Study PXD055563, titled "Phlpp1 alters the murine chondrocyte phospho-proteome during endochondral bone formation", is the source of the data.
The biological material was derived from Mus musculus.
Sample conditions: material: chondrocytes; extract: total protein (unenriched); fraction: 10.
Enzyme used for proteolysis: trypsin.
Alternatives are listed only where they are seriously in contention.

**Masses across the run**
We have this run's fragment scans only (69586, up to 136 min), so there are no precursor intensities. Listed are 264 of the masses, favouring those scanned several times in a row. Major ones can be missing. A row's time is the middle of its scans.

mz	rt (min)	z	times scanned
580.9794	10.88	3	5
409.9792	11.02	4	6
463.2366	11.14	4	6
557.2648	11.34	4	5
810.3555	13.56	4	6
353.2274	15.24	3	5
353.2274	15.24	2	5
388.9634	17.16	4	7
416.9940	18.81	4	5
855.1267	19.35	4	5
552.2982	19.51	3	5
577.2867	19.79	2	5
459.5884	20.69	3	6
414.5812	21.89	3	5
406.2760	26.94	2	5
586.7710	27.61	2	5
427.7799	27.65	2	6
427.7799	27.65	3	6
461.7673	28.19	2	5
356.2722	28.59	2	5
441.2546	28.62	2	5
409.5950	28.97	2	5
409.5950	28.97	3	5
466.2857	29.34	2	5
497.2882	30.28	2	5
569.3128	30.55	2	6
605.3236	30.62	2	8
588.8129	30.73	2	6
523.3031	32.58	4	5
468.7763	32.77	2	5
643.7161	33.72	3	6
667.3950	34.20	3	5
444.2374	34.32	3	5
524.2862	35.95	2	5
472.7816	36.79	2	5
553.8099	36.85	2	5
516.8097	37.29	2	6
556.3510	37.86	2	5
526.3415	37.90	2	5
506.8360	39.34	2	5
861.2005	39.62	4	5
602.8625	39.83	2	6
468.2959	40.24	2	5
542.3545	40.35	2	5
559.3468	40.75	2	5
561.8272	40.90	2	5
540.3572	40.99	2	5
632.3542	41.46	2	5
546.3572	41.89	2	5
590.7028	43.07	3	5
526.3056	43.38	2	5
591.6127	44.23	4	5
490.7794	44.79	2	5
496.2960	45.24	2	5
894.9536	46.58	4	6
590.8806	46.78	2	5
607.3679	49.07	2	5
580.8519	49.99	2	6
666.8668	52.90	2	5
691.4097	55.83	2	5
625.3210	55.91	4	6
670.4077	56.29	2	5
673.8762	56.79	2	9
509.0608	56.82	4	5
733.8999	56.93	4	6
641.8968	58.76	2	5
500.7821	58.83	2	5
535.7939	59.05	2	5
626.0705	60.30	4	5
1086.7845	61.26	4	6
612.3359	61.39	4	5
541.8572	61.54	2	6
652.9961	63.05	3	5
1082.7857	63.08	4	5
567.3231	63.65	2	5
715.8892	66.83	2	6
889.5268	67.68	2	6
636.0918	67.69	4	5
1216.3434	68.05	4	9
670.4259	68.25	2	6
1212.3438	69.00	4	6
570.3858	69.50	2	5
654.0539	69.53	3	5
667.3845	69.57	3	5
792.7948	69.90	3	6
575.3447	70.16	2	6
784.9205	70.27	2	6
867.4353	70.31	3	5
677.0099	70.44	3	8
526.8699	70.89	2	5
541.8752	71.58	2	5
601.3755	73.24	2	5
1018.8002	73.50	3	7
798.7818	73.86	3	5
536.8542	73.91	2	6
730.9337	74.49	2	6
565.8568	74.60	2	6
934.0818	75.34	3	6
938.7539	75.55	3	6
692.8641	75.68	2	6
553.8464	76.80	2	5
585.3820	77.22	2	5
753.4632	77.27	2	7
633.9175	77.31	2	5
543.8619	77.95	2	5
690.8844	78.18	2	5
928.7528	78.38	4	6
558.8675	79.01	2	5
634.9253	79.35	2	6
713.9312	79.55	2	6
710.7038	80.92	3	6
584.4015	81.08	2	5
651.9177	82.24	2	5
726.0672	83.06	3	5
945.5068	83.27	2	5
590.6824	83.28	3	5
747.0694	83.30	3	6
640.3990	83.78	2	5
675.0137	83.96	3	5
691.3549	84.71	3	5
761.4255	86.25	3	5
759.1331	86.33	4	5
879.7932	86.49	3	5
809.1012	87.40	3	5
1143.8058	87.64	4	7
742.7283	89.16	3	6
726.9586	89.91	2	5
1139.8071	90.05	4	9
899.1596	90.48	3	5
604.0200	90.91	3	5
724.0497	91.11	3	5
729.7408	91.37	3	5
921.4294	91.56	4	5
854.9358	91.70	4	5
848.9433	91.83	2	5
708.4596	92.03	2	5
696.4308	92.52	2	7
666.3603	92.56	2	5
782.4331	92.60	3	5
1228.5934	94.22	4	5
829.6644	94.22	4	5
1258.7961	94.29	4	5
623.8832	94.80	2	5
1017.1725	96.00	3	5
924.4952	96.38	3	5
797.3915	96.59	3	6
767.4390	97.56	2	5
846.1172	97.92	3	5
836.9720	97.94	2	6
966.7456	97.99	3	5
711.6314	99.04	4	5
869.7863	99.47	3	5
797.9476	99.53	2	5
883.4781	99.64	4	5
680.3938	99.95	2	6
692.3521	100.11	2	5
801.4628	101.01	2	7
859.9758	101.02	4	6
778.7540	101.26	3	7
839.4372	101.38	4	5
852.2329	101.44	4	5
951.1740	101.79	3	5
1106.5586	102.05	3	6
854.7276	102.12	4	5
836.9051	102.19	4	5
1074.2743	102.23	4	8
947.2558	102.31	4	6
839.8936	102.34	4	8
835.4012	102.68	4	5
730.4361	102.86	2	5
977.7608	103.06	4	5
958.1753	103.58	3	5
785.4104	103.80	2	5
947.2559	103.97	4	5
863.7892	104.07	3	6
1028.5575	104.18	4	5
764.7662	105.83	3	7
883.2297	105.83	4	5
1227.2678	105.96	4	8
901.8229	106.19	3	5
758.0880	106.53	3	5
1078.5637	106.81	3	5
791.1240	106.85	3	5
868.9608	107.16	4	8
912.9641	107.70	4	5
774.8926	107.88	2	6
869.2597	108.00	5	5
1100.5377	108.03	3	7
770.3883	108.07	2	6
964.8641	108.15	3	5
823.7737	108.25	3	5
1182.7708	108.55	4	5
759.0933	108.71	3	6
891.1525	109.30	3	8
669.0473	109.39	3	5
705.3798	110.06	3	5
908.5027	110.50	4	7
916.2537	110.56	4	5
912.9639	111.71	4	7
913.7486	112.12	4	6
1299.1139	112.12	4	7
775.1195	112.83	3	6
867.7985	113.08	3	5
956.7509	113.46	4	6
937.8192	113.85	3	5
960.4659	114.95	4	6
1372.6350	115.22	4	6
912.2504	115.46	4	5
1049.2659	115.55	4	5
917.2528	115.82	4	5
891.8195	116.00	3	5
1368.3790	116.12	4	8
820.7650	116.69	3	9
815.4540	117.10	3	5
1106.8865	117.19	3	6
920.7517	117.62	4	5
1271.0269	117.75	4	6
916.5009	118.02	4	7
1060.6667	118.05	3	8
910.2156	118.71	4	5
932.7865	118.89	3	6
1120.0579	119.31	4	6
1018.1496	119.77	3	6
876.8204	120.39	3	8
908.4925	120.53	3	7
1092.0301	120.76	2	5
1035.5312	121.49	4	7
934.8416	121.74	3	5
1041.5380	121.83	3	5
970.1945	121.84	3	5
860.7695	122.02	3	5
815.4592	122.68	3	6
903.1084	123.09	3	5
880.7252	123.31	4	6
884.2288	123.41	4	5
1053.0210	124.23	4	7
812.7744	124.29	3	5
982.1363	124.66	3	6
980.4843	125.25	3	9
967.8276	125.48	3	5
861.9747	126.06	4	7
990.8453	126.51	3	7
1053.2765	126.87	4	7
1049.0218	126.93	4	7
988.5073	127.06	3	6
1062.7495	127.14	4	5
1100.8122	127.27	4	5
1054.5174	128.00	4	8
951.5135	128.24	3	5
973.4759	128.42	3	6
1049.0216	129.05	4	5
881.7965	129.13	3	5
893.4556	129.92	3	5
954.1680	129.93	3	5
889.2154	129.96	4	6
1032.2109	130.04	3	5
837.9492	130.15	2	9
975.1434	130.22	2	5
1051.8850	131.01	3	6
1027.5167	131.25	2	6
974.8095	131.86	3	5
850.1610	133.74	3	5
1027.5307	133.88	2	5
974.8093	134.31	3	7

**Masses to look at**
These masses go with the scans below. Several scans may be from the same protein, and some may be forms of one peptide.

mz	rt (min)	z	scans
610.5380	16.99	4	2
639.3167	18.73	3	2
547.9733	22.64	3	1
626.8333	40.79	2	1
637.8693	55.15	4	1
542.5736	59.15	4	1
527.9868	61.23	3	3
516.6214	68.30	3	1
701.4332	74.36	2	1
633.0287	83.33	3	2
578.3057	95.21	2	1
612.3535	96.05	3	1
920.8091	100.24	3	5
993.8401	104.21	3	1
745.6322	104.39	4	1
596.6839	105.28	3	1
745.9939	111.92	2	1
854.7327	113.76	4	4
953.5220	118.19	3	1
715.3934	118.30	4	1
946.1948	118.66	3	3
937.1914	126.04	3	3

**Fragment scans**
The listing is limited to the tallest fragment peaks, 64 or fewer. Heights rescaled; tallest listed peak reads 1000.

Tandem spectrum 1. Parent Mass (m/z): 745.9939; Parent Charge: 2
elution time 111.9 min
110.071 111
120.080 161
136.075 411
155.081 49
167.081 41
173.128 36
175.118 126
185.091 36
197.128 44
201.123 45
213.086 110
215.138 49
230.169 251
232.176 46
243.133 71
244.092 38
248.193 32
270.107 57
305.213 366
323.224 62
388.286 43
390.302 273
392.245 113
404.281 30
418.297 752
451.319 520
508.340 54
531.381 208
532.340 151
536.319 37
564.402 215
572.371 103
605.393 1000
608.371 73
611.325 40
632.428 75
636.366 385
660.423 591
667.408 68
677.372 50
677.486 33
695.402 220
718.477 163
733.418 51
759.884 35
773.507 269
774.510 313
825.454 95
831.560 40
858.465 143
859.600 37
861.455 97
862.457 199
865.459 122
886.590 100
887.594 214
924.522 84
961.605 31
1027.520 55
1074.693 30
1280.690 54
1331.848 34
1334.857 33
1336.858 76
Plausible peptides:
#1 (+304.21)-LLELLPGK(+304.21) - 0.99
Source protein: Cleavage and polyadenylation specificity factor subunit 7 (Cpsf7, Q8BTV2)
Peak identities: 155.081: PG internal, 215.138: LE-CO internal, 243.133: LE internal, 305.213: intact tag, 390.302: a1, 418.297: b1, 451.319: y1, 508.340: y2, 531.381: b2, 605.393: y3, 632.428: a3, 660.423: b3, 718.477: y4, 773.507: b4, 831.560: y5, 886.590: b5

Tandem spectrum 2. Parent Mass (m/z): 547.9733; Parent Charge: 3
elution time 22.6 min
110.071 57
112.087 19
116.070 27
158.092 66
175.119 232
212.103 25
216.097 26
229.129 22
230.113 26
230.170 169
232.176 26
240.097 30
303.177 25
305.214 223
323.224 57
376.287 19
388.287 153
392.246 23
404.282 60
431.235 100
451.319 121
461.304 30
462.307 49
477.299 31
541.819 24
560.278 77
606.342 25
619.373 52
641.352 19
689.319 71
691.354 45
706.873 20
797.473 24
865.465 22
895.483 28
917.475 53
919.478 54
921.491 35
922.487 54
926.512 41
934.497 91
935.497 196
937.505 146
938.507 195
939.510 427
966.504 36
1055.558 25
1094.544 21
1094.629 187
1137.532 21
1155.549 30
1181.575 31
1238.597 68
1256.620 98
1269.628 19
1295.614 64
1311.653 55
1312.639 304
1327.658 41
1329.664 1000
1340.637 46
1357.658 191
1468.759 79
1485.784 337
Plausible peptides:
#1 (+304.21)-SK(+304.21)EEEQQR - 0.90
Source protein: Myosin-8 (Myh8, P13542) (or a close relative)
Peak identities: 112.087: immonium R-NH3, 158.092: y1-NH3, 175.119: y1, 303.177: y2, 305.214: intact tag, 392.246: b1, 431.235: y3, 477.299: b3^2+, 541.819: b4^2+, 560.278: y4, 606.342: b5^2+, 689.319: y5

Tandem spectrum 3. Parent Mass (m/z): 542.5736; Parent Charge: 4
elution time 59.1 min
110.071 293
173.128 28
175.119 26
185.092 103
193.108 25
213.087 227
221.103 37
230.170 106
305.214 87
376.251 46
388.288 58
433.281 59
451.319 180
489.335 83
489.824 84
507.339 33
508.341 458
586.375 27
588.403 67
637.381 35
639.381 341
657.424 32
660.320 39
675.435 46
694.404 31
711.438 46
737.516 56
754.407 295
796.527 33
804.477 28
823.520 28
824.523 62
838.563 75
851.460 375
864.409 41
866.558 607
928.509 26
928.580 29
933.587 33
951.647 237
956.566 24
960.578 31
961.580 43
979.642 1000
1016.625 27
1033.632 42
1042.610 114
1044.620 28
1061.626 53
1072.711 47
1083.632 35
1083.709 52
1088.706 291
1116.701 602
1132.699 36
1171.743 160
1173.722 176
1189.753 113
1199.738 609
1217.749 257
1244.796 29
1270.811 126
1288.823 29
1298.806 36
Plausible peptides:
#1 (+304.21)-K(+304.21)EIHTVPDMGK(+304.21) - 0.99
Source protein: Serine/threonine-protein phosphatase 2A activator (Ptpa, P58389)
Peak identities: 110.071: immonium H, 185.092: PD-CO internal, 213.087: PD internal, 305.214: intact tag, 451.319: y1, 508.341: y2, 639.381: y3, 737.516: b1, 754.407: y4, 838.563: a2, 851.460: y5, 866.558: b2, 951.647: a3, 979.642: b3, 1088.706: a4, 1116.701: b4, 1189.753: a5, 1199.738: b5-H2O, 1217.749: b5, 1298.806: b6-H2O

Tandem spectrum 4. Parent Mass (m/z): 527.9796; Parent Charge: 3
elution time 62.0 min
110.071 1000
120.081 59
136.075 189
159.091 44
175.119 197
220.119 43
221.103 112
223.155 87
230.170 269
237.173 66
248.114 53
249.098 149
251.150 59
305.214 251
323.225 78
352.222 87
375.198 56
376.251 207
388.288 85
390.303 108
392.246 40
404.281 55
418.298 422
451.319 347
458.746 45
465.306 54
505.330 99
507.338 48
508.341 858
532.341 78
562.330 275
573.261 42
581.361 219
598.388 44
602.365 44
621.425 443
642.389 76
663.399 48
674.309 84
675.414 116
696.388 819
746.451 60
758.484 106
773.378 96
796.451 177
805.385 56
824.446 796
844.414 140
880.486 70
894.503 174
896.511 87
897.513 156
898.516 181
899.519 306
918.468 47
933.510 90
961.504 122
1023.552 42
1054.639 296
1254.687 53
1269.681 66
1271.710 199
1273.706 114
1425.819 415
Plausible peptides:
#1 (+304.21)-LYDQHLGK(+304.21) - 0.99
Source protein: Myosin-8 (Myh8, P13542) (or a close relative)
Peak identities: 110.071: immonium H, 136.075: immonium Y, 223.155: HL-CO internal, 251.150: HL internal, 305.214: intact tag, 390.303: a1, 418.298: b1, 451.319: y1, 508.341: y2, 581.361: b2, 621.425: y3, 696.388: b3, 758.484: y4, 796.451: a4, 824.446: b4, 933.510: a5, 961.504: b5

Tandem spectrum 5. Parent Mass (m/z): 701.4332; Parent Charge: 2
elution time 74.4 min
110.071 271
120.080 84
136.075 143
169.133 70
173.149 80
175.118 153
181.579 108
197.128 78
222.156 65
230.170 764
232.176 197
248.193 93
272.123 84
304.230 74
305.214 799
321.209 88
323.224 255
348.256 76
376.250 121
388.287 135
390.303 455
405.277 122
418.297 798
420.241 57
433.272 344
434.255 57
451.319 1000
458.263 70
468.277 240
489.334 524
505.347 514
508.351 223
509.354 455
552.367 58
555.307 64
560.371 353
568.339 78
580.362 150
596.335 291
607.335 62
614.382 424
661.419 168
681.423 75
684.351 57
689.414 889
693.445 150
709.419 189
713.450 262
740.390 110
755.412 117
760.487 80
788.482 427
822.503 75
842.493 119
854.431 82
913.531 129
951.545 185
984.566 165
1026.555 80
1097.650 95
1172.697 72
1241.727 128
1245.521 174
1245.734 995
Plausible peptides:
#1 (+304.21)-LAAEVYK(+304.21) - 0.99
Source protein: Afadin (Afdn, Q9QZQ1)
Peak identities: 136.075: immonium Y, 272.123: AAE internal, 305.214: intact tag, 390.303: a1, 418.297: b1, 451.319: y1, 489.334: b2, 560.371: b3, 614.382: y2, 661.419: a4, 689.414: b4, 713.450: y3, 760.487: a5, 788.482: b5, 842.493: y4, 913.531: y5, 951.545: b6, 984.566: y6

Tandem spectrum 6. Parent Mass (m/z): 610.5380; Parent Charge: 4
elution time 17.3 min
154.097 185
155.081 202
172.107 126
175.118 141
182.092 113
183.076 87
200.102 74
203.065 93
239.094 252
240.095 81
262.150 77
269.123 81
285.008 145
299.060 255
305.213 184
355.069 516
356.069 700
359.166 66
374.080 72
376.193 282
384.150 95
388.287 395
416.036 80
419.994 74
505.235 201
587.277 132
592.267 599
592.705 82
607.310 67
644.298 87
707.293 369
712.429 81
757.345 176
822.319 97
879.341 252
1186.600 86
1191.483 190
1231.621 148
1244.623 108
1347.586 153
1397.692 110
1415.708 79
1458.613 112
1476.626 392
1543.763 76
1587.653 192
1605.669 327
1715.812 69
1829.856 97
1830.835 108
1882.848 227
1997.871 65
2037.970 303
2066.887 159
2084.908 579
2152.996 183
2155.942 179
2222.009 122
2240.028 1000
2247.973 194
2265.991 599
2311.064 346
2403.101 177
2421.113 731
Plausible peptides:
#1 QASDK(+304.21)EERPSQGDDSENSR - 0.99
Source protein: Afadin (Afdn, Q9QZQ1)
Peak identities: 172.107: a2, 175.118: y1, 182.092: b2-H2O, 183.076: b2-NH3, 200.102: b2, 203.065: SD internal, 262.150: y2, 269.123: b3-H2O, 305.213: intact tag, 359.166: y3-NH3, 376.193: y3, 384.150: b4-H2O, 505.235: y4, 592.267: y5, 707.293: y6, 822.319: y7, 879.341: y8, 1191.483: y11, 1231.621: b8-NH3, 1347.586: y12, 1415.708: b10-NH3, 1458.613: y13-H2O, 1476.626: y13, 1543.763: b11-NH3, 1587.653: y14-H2O, 1605.669: y14, 1715.812: b13-NH3, 1829.856: b14-H2O, 1830.835: b14-NH3, 2037.970: y15, 2152.996: y16, 2222.009: y17-H2O, 2240.028: y17, 2247.973: b18-NH3, 2311.064: y18

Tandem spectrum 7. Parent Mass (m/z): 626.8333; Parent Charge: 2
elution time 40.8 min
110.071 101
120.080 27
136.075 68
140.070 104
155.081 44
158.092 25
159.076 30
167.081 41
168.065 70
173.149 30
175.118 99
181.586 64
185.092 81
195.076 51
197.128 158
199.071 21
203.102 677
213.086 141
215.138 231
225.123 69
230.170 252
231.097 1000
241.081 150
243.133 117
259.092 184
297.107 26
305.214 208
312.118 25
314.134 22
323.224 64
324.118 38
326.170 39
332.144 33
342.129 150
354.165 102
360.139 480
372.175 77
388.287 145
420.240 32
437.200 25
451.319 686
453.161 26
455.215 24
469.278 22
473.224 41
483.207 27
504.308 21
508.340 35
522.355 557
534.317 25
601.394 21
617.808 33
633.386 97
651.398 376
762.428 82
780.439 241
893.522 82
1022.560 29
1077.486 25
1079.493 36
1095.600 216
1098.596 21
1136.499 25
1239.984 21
Plausible peptides:
#1 TEELEEAK(+304.21) - 0.99
Source protein: Myosin-8 (Myh8, P13542) (or a close relative)
Peak identities: 203.102: a2, 213.086: b2-H2O, 215.138: EL-CO internal, 225.123: EL-H2O internal, 231.097: b2, 241.081: EE-H2O internal, 243.133: EL internal, 259.092: EE internal, 305.214: intact tag, 332.144: a3, 342.129: b3-H2O, 354.165: EEL-H2O internal, 360.139: b3, 372.175: EEL internal, 451.319: y1, 455.215: b4-H2O, 473.224: b4, 522.355: y2, 633.386: y3-H2O, 651.398: y3, 762.428: y4-H2O, 780.439: y4, 893.522: y5, 1022.560: y6

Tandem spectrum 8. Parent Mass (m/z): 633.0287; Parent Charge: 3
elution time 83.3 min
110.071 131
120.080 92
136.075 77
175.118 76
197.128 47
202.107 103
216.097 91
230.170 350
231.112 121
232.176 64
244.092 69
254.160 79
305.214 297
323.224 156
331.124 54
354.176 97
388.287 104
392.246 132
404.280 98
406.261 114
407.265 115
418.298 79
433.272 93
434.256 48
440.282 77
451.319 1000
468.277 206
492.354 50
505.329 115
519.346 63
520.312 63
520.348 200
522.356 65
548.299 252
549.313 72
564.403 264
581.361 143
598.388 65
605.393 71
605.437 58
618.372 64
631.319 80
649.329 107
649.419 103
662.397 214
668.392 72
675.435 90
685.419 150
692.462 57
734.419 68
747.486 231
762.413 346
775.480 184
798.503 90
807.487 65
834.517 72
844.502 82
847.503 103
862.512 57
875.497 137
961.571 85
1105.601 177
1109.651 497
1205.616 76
Plausible peptides: none found

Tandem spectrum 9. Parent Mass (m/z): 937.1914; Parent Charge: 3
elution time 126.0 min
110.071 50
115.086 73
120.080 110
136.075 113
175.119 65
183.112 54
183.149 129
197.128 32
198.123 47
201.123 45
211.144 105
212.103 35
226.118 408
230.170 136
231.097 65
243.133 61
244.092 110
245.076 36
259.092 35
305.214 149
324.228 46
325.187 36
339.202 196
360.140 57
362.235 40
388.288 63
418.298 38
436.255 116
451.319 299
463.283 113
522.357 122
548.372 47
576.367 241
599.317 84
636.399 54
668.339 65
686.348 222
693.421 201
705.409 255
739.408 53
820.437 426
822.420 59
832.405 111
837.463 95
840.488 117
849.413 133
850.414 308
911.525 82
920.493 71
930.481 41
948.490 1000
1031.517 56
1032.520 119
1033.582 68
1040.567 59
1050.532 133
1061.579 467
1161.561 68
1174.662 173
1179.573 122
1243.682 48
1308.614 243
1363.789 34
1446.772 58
Plausible peptides:
#1 (+304.21)-GTLEDQIISANPLLEAFGNAK(+304.21) - 0.99
Source protein: Myosin-8 (Myh8, P13542) (or a close relative)
Peak identities: 120.080: immonium F, 183.112: IS-H2O internal, 183.149: PL-CO internal, 201.123: IS internal, 211.144: PL internal, 212.103: NP internal, 243.133: LE internal, 244.092: DQ internal, 245.076: ED internal, 305.214: intact tag, 324.228: PLL internal, 325.187: NPL internal, 362.235: b1, 451.319: y1, 463.283: b2, 522.357: y2, 548.372: a3, 576.367: b3, 636.399: y3, 693.421: y4, 705.409: b4, 820.437: b5, 840.488: y5, 911.525: y6, 920.493: a6, 930.481: b6-H2O, 948.490: b6, 1033.582: a7, 1040.567: y7, 1061.579: b7, 1174.662: b8, 1243.682: b9-H2O, 1363.789: y10, 1446.772: b11

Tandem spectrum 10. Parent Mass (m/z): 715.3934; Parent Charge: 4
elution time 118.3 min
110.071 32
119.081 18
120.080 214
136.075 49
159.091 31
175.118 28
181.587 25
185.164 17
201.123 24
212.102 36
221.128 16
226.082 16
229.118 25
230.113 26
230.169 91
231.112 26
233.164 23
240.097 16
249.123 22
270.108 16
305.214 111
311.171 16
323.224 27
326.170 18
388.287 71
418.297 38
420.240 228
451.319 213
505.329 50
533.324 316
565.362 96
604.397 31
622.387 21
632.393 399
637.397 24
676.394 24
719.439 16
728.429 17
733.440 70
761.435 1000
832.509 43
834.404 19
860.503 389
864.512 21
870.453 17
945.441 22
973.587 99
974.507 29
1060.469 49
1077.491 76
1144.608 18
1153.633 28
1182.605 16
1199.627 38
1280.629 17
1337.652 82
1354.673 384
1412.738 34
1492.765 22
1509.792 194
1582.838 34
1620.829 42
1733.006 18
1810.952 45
Plausible peptides:
#1 (+304.21)-DIVEVLFTQPNVELNQQNK(+304.21) plus a sodium ion in place of a proton (+21.982 Da), site not determined - 0.90
Source protein: Osteoclast-stimulating factor 1 (Ostf1, Q62422)
Peak identities: 120.080: immonium F, 201.123: VE-CO internal, 212.102: PN internal, 221.128: FT-CO internal, 229.118: VE internal, 230.113: TQ internal, 231.112: FT-H2O internal, 249.123: FT internal, 305.214: intact tag, 311.171: PNV internal, 420.240: b1, 451.319: y1, 505.329: a2, 533.324: b2, 565.362: y2, 604.397: a3, 632.393: b3, 676.394: y3-NH3, 733.440: a4, 761.435: b4, 832.509: a5, 860.503: b5, 973.587: b6, 1182.605: y7-NH3, 1199.627: y7, 1412.738: y9, 1492.765: y10-NH3, 1509.792: y10, 1620.829: y11-NH3, 1810.952: b13

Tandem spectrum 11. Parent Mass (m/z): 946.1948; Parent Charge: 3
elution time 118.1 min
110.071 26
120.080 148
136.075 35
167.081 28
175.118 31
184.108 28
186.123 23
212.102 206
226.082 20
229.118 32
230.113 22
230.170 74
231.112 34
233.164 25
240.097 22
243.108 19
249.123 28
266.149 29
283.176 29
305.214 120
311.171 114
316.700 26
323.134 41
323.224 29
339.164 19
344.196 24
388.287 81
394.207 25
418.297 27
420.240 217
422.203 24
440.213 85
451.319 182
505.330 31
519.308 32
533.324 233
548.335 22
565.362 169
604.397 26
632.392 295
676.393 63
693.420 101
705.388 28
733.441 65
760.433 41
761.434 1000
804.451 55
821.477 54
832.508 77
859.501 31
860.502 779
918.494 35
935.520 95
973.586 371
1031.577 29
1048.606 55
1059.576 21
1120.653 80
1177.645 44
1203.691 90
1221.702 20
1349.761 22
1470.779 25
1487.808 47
Against scan 10, this peptide measures about 21.98 Da lighter. The peaks in common include that scan's b1, b2, b3, b4, b5, b6, y1 and y2. Shifted by that mass: scan 10's y7 to 1177.645, y10 to 1487.808.
Plausible peptides:
#1 (+304.21)-DIVEVLFTQPNVELNQQNK(+304.21) - 0.99
Source protein: Osteoclast-stimulating factor 1 (Ostf1, Q62422)
Peak identities: 120.080: immonium F, 184.108: PN-CO internal, 212.102: PN internal, 229.118: VE internal, 230.113: TQ internal, 231.112: FT-H2O internal, 243.108: NQ internal, 249.123: FT internal, 305.214: intact tag, 311.171: PNV internal, 420.240: b1, 440.213: PNVE internal, 451.319: y1, 505.330: a2, 533.324: b2, 548.335: y2-NH3, 565.362: y2, 604.397: a3, 632.392: b3, 676.393: y3-NH3, 693.420: y3, 733.441: a4, 761.434: b4, 804.451: y4-NH3, 821.477: y4, 832.508: a5, 860.502: b5, 918.494: y5-NH3, 935.520: y5, 973.586: b6, 1031.577: y6-NH3, 1048.606: y6, 1120.653: b7, 1177.645: y7, 1203.691: b8-H2O, 1221.702: b8, 1349.761: b9, 1470.779: y10-NH3, 1487.808: y10

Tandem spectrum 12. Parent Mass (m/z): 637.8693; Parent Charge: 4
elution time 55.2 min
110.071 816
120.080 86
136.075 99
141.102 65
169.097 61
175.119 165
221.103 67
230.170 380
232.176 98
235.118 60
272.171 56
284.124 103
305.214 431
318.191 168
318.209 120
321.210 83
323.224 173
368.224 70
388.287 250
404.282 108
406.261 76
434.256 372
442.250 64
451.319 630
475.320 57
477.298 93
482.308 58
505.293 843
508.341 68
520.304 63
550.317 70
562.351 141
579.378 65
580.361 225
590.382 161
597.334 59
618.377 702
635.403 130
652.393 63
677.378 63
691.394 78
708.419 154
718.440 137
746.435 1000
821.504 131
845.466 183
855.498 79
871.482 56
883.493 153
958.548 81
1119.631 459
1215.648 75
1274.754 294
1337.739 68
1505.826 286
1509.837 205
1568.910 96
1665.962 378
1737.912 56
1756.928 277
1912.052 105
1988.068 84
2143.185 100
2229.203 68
Plausible peptides:
#1 (+304.21)-EAIQHPADEK(+304.21)LQEK(+304.21) - 0.99
Source protein: CYFIP-related Rac1 interactor B (Cyrib, Q921M7)
Peak identities: 110.071: immonium H, 141.102: PA-CO internal, 169.097: PA internal, 235.118: HP internal, 284.124: PAD internal, 305.214: intact tag, 406.261: a1, 434.256: b1, 442.250: b5^2+, 451.319: y1, 477.298: a2, 505.293: b2, 562.351: y2-H2O, 580.361: y2, 590.382: a3, 618.377: b3, 677.378: DEK(+304.21) internal, 691.394: y3-NH3, 708.419: y3, 718.440: a4, 746.435: b4, 821.504: y4, 845.466: PADEK(+304.21) internal, 855.498: a5, 883.493: b5, 958.548: PADEK(+304.21)L internal, 1568.910: y8, 1665.962: y9

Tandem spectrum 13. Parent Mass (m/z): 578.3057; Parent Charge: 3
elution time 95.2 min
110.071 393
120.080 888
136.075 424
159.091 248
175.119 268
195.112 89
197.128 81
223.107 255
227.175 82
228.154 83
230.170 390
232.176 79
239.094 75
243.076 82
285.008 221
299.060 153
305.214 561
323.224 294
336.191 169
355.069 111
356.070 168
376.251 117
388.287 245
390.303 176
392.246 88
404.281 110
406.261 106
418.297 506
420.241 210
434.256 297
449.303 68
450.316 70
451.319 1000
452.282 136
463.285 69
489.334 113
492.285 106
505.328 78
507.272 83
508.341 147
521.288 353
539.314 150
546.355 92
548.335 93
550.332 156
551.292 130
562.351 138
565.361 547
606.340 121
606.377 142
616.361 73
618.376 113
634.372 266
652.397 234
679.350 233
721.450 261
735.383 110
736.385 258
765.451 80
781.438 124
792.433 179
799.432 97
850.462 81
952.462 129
Plausible peptides:
#1 (+304.21)-ESIFC(+57.02)IQYNVR - 0.99
Source protein: Myosin-8 (Myh8, P13542) (or a close relative)
Peak identities: 120.080: immonium F, 136.075: immonium Y, 175.119: y1, 305.214: intact tag, 406.261: a1, 434.256: b1, 521.288: b2, 551.292: y4, 606.377: a3, 616.361: b3-H2O, 634.372: b3, 679.350: y5, 781.438: b4, 792.433: y6, 952.462: y7

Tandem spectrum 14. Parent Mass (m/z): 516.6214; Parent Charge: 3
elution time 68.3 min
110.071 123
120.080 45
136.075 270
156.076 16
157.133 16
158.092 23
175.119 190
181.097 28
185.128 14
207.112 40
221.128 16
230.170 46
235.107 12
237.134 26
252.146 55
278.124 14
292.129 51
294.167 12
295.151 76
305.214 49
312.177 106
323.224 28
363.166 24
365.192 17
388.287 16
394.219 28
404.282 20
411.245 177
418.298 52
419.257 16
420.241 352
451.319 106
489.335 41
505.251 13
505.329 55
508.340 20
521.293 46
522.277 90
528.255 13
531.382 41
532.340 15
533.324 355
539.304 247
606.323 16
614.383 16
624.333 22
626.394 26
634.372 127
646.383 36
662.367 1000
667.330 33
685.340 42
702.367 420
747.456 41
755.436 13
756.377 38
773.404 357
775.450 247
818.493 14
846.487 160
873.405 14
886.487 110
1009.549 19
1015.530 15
Plausible peptides:
#1 (+304.21)-DLELAYQVHR - 0.99
Source protein: Small ribosomal subunit protein mS39 (Ptcd3, Q14C51)
Peak identities: 110.071: immonium H, 136.075: immonium Y, 157.133: LA-CO internal, 158.092: y1-NH3, 175.119: y1, 185.128: LA internal, 207.112: AY-CO internal, 235.107: AY internal, 237.134: VH internal, 292.129: YQ internal, 294.167: y2-H2O, 295.151: y2-NH3, 305.214: intact tag, 312.177: y2, 363.166: AYQ internal, 365.192: QVH internal, 394.219: y3-NH3, 411.245: y3, 420.241: b1, 505.329: a2, 521.293: y4-H2O, 522.277: y4-NH3, 528.255: YQVH internal, 533.324: b2, 539.304: y4, 634.372: a3, 662.367: b3, 685.340: y5-NH3, 702.367: y5, 747.456: a4, 756.377: y6-NH3, 773.404: y6, 775.450: b4, 818.493: a5, 846.487: b5, 886.487: y7, 1009.549: b6, 1015.530: y8

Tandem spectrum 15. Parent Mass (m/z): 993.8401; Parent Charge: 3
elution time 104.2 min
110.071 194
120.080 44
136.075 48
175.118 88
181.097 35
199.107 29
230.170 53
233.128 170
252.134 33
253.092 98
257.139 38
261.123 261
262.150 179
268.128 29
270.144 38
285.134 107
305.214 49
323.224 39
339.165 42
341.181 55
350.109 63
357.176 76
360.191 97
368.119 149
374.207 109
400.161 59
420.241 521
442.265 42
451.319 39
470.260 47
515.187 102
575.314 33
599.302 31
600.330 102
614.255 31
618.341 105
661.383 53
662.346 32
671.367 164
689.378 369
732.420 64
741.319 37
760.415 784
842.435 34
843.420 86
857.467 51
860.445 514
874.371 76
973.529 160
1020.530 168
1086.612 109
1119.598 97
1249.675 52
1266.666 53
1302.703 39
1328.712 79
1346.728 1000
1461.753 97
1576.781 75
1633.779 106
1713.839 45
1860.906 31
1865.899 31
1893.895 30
Plausible peptides:
#1 (+304.21)-DPTAAPYVFHDDPYLIPTSALESR - 0.99
Source protein: Small ribosomal subunit protein mS39 (Ptcd3, Q14C51)
Peak identities: 110.071: immonium H, 120.080: immonium F, 136.075: immonium Y, 175.118: y1, 181.097: PT-H2O internal, 199.107: PT internal, 233.128: PY-CO internal, 252.134: PTA-H2O internal, 253.092: HD internal, 257.139: FH-CO internal, 261.123: PY internal, 262.150: y2, 270.144: PTA internal, 285.134: FH internal, 305.214: intact tag, 341.181: PTAA internal, 357.176: PTSA internal, 360.191: PYV internal, 368.119: HDD internal, 374.207: PYL internal, 400.161: FHD internal, 420.241: b1, 470.260: PTSAL internal, 515.187: FHDD internal, 575.314: y5, 599.302: PTSALE internal, 600.330: b3-H2O, 618.341: b3, 661.383: a4, 662.346: y6, 671.367: b4-H2O, 689.378: b4, 732.420: a5, 760.415: b5, 842.435: y8-H2O, 843.420: y8-NH3, 857.467: b6, 860.445: y8, 973.529: y9, 1020.530: b7, 1086.612: y10, 1119.598: b8, 1249.675: y11, 1266.666: b9, 1328.712: y12-H2O, 1346.728: y12, 1461.753: y13, 1576.781: y14, 1633.779: b12, 1713.839: y15, 1860.906: y16, 1865.899: a14, 1893.895: b14

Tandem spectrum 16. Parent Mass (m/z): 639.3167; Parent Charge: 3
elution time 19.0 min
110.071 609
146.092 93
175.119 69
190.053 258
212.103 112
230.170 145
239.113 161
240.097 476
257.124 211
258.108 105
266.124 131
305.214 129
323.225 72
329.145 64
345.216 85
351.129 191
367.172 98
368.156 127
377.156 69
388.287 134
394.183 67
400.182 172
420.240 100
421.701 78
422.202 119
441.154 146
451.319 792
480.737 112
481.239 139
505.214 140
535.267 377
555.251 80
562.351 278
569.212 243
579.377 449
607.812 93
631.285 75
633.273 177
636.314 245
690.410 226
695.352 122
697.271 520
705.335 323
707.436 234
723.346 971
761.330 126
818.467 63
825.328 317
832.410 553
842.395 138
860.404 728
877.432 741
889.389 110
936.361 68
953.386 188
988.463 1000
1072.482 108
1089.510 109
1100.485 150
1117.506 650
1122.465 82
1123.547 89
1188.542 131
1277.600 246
Plausible peptides:
#1 (+42.01)-M(+15.99)NHQQQQQQQQK(+304.21) - 0.99
Source protein: Ubiquitin carboxyl-terminal hydrolase 7 (Usp7, Q6A4J8)
Peak identities: 110.071: immonium H, 190.053: b1, 240.097: b2-CH4SO, 305.214: intact tag, 377.156: b3-CH4SO, 394.183: HQQ internal, 441.154: b3, 451.319: y1, 505.214: b4-CH4SO, 562.351: y2-NH3, 569.212: b4, 579.377: y2, 633.273: b5-CH4SO, 690.410: y3-NH3, 697.271: b5, 707.436: y3, 761.330: b6-CH4SO, 818.467: y4-NH3, 825.328: b6, 889.389: b7-CH4SO, 936.361: b7-NH3, 953.386: b7

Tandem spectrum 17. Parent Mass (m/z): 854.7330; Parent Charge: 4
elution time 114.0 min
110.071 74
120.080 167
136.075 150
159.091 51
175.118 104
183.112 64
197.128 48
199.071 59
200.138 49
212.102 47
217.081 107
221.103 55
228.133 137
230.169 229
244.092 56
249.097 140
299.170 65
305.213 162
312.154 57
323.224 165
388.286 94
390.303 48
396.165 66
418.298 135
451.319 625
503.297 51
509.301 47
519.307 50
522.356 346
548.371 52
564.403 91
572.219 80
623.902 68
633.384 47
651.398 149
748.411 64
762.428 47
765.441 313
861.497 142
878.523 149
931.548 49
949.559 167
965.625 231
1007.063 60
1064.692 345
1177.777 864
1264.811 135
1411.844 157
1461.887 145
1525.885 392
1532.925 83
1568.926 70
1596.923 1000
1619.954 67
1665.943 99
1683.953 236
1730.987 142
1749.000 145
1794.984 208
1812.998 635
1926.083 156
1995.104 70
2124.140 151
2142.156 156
Plausible peptides:
#1 (+304.21)-RENK(+304.21)NLQQEISDLTEQIAEGGK(+304.21) isolated at M+3 - 0.65
Source protein: Myosin-8 (Myh8, P13542) (or a close relative), if the peptide is right
Peak identities: 305.213: intact tag, 451.319: y1, 748.411: y5-NH3, 765.441: y5, 861.497: y6-NH3, 878.523: y6, 931.548: b10^2+, 1619.954: b8, 1730.987: b9-H2O, 1749.000: b9

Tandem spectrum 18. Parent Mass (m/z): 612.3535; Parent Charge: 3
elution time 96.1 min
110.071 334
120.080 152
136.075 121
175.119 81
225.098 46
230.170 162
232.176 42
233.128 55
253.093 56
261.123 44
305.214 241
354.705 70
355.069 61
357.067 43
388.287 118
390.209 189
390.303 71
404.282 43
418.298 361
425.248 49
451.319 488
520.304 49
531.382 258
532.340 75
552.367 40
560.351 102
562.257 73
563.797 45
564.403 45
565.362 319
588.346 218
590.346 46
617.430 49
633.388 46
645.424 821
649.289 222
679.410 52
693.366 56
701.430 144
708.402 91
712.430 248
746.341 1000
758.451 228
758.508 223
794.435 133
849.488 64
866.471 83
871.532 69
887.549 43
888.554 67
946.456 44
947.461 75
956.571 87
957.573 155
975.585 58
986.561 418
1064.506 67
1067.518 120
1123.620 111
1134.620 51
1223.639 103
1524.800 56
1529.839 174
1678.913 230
Plausible peptides:
#1 (+304.21)-PWLGLDHFNK(+304.21) - 0.99
Source protein: Ubiquitin carboxyl-terminal hydrolase 7 (Usp7, Q6A4J8)
Peak identities: 110.071: immonium H, 120.080: immonium F, 305.214: intact tag, 425.248: y4^2+, 451.319: y1, 560.351: a2, 565.362: y2, 588.346: b2, 701.430: b3, 712.430: y3, 758.451: b4, 849.488: y4, 871.532: b5, 986.561: b6, 1123.620: b7, 1134.620: y7

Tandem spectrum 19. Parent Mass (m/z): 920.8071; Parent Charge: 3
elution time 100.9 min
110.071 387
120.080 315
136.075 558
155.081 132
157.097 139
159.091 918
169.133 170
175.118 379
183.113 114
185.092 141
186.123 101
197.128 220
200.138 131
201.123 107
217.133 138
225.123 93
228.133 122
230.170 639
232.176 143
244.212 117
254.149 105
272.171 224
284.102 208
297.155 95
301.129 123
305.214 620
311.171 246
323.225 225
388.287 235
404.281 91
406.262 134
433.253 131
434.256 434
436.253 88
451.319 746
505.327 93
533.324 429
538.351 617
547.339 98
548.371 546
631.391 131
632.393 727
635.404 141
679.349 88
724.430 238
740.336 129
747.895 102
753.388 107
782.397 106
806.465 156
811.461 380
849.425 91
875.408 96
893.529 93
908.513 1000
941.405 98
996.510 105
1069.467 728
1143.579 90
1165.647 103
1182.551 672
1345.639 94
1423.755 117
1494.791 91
Plausible peptides:
#1 TGPFAEHSNQLWNISAVPSWSK(+304.21) - 0.90
Source protein: Serine/threonine-protein phosphatase 2A activator (Ptpa, P58389)
Peak identities: 110.071: immonium H, 120.080: immonium F, 159.091: immonium W, 228.133: a3, 305.214: intact tag, 451.319: y1, 538.351: y2, 724.430: y3, 740.336: b7, 811.461: y4, 908.513: y5, 941.405: b9, 1069.467: b10, 1165.647: y8, 1182.551: b11

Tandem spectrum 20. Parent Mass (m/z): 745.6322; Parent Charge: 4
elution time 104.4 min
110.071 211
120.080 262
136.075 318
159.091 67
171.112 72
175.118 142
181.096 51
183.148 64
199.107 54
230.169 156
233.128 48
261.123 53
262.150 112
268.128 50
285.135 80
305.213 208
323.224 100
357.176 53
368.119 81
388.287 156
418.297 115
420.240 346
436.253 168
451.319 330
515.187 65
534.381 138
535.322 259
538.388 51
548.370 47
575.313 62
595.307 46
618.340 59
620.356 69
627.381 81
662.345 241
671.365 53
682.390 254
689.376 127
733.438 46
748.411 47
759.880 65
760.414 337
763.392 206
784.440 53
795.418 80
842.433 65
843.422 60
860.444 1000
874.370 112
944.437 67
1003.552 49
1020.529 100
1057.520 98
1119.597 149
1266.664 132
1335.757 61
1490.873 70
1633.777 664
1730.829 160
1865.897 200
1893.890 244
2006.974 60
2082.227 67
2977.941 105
Same neutral mass as scan 15, in a different charge state and at about the same time. Shared peaks include that scan's b9, b12, b14, y1, y2, y5, y6 and y8.
Plausible peptides:
#1 (+304.21)-DPTAAPYVFHDDPYLIPTSALESR - 0.99
Source protein: Small ribosomal subunit protein mS39 (Ptcd3, Q14C51)
Peak identities: 110.071: immonium H, 120.080: immonium F, 136.075: immonium Y, 171.112: PT-CO internal, 175.118: y1, 181.096: PT-H2O internal, 199.107: PT internal, 233.128: PY-CO internal, 261.123: PY internal, 262.150: y2, 285.135: FH internal, 305.213: intact tag, 357.176: PTSA internal, 368.119: HDD internal, 420.240: b1, 515.187: FHDD internal, 575.313: y5, 618.340: b3, 662.345: y6, 671.365: b4-H2O, 689.376: b4, 759.880: b11^2+, 760.414: b5, 763.392: y7, 842.433: y8-H2O, 843.422: y8-NH3, 860.444: y8, 1020.529: b7, 1119.597: b8, 1266.664: b9, 1633.777: b12, 1730.829: b13, 1865.897: a14, 1893.890: b14, 2006.974: b15

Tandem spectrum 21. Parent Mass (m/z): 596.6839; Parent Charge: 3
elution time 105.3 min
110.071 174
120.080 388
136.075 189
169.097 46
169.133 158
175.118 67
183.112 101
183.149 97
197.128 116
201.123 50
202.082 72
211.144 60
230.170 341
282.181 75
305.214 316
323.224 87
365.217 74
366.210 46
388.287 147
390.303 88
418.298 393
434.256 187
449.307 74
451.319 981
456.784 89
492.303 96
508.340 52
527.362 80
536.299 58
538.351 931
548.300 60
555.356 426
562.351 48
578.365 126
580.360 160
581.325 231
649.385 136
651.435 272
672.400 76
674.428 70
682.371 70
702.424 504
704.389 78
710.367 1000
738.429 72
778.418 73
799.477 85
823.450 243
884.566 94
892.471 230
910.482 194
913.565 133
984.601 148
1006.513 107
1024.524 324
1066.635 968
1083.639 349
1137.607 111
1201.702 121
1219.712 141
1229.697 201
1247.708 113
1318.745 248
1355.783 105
Plausible peptides:
#1 (+304.21)-EFEISNLISK(+304.21) - 0.99
Source protein: Myosin-8 (Myh8, P13542)
Peak identities: 120.080: immonium F, 183.112: IS-H2O internal, 201.123: IS internal, 202.082: SN internal, 305.214: intact tag, 434.256: b1, 451.319: y1, 538.351: y2, 581.325: b2, 651.435: y3, 682.371: a3, 710.367: b3, 823.450: b4, 892.471: b5-H2O, 910.482: b5, 1006.513: b6-H2O, 1024.524: b6, 1137.607: b7

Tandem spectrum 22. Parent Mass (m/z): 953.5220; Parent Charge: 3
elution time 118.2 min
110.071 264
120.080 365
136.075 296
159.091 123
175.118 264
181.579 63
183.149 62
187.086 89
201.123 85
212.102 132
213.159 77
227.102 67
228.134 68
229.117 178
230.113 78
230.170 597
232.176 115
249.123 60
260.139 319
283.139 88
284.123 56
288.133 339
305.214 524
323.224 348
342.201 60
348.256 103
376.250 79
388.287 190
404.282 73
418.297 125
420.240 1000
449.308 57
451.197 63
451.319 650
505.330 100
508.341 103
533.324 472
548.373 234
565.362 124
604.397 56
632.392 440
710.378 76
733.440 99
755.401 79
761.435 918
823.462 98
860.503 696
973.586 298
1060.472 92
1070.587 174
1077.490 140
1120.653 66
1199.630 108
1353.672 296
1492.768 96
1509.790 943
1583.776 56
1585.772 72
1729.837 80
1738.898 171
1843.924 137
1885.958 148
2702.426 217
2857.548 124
Same neutral mass as scan 10, in a different charge state and at about the same time. Recurring here: that scan's b3, b4, b5, b6, y1, y2, y7 and y10.
Plausible peptides:
#1 (+304.21)-DIVEVLFTQPNVELNQQNK(+304.21) with a sodium ion in place of a proton (+21.982 Da) (unlocalised) - 0.90
Source protein: Osteoclast-stimulating factor 1 (Ostf1, Q62422)
Peak identities: 120.080: immonium F, 201.123: VE-CO internal, 212.102: PN internal, 213.159: IV internal, 228.134: LN internal, 229.117: VE internal, 230.113: TQ internal, 249.123: FT internal, 305.214: intact tag, 342.201: IVE internal, 420.240: b1, 451.319: y1, 505.330: a2, 533.324: b2, 565.362: y2, 604.397: a3, 632.392: b3, 733.440: a4, 755.401: y10^2+, 761.435: b4, 860.503: b5, 973.586: b6, 1120.653: b7, 1199.630: y7, 1492.768: y10-NH3, 1509.790: y10, 1738.898: y12, 1885.958: y13

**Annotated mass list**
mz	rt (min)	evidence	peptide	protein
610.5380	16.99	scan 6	QASDK(+304.21)EERPSQGDDSENSR	Afdn
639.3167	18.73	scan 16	(+42.01)-M(+15.99)NHQQQQQQQQK(+304.21)	Usp7
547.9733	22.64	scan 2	(+304.21)-SK(+304.21)EEEQQR	Myh8 (or a close relative)
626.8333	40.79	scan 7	TEELEEAK(+304.21)	Myh8 (or a close relative)
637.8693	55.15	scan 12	(+304.21)-EAIQHPADEK(+304.21)LQEK(+304.21)	Cyrib
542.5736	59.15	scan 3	(+304.21)-K(+304.21)EIHTVPDMGK(+304.21)	Ptpa
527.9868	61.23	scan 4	(+304.21)-LYDQHLGK(+304.21)	Myh8 (or a close relative)
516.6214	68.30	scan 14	(+304.21)-DLELAYQVHR	Ptcd3
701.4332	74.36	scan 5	(+304.21)-LAAEVYK(+304.21)	Afdn
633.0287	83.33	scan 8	not assigned	-
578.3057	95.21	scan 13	(+304.21)-ESIFC(+57.02)IQYNVR	Myh8 (or a close relative)
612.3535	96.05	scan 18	(+304.21)-PWLGLDHFNK(+304.21)	Usp7
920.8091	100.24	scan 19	TGPFAEHSNQLWNISAVPSWSK(+304.21)	Ptpa
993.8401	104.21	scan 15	(+304.21)-DPTAAPYVFHDDPYLIPTSALESR	Ptcd3
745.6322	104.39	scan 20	(+304.21)-DPTAAPYVFHDDPYLIPTSALESR	Ptcd3
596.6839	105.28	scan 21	(+304.21)-EFEISNLISK(+304.21)	Myh8
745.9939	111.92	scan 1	(+304.21)-LLELLPGK(+304.21)	Cpsf7
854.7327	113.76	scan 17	(+304.21)-RENK(+304.21)NLQQEISDLTEQIAEGGK(+304.21) isolated at M+3 (uncertain)	Myh8 (or a close relative), if the peptide is right
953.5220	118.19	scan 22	(+304.21)-DIVEVLFTQPNVELNQQNK(+304.21), carrying a sodium ion in place of a proton (+21.982 Da) at an undetermined site	Ostf1
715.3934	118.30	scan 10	(+304.21)-DIVEVLFTQPNVELNQQNK(+304.21) with a sodium ion in place of a proton (+21.982 Da) (unlocalised)	Ostf1
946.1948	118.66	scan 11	(+304.21)-DIVEVLFTQPNVELNQQNK(+304.21)	Ostf1
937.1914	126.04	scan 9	(+304.21)-GTLEDQIISANPLLEAFGNAK(+304.21)	Myh8 (or a close relative)

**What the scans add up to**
- Scans 2, 4, 7, 9, 13 and 21: 6 peptides of Myosin-8 (Myh8, P13542). These scans cover residues 217-237, 555-562, 812-822, 1087-1096, 1264-1271 and 1386-1393 of its 1937 residues. 5 of the peptides could also come from a close relative. Scan 17 may belong here too.
- Scans 3 and 19: 2 peptides of Serine/threonine-protein phosphatase 2A activator (Ptpa, P58389). These scans cover residues 28-38 and 265-286 of its 323 residues.
- Scans 5 and 6: 2 peptides of Afadin (Afdn, Q9QZQ1). These scans cover residues 179-204 of its 1820 residues.
- Scans 14, 15 and 20: 2 peptides of Small ribosomal subunit protein mS39 (Ptcd3, Q14C51). These scans cover residues 82-105 and 428-437 of its 685 residues.
- Scans 16 and 18: 2 peptides of Ubiquitin carboxyl-terminal hydrolase 7 (Usp7, Q6A4J8). These scans cover residues 1-12 and 1076-1085 of its 1103 residues.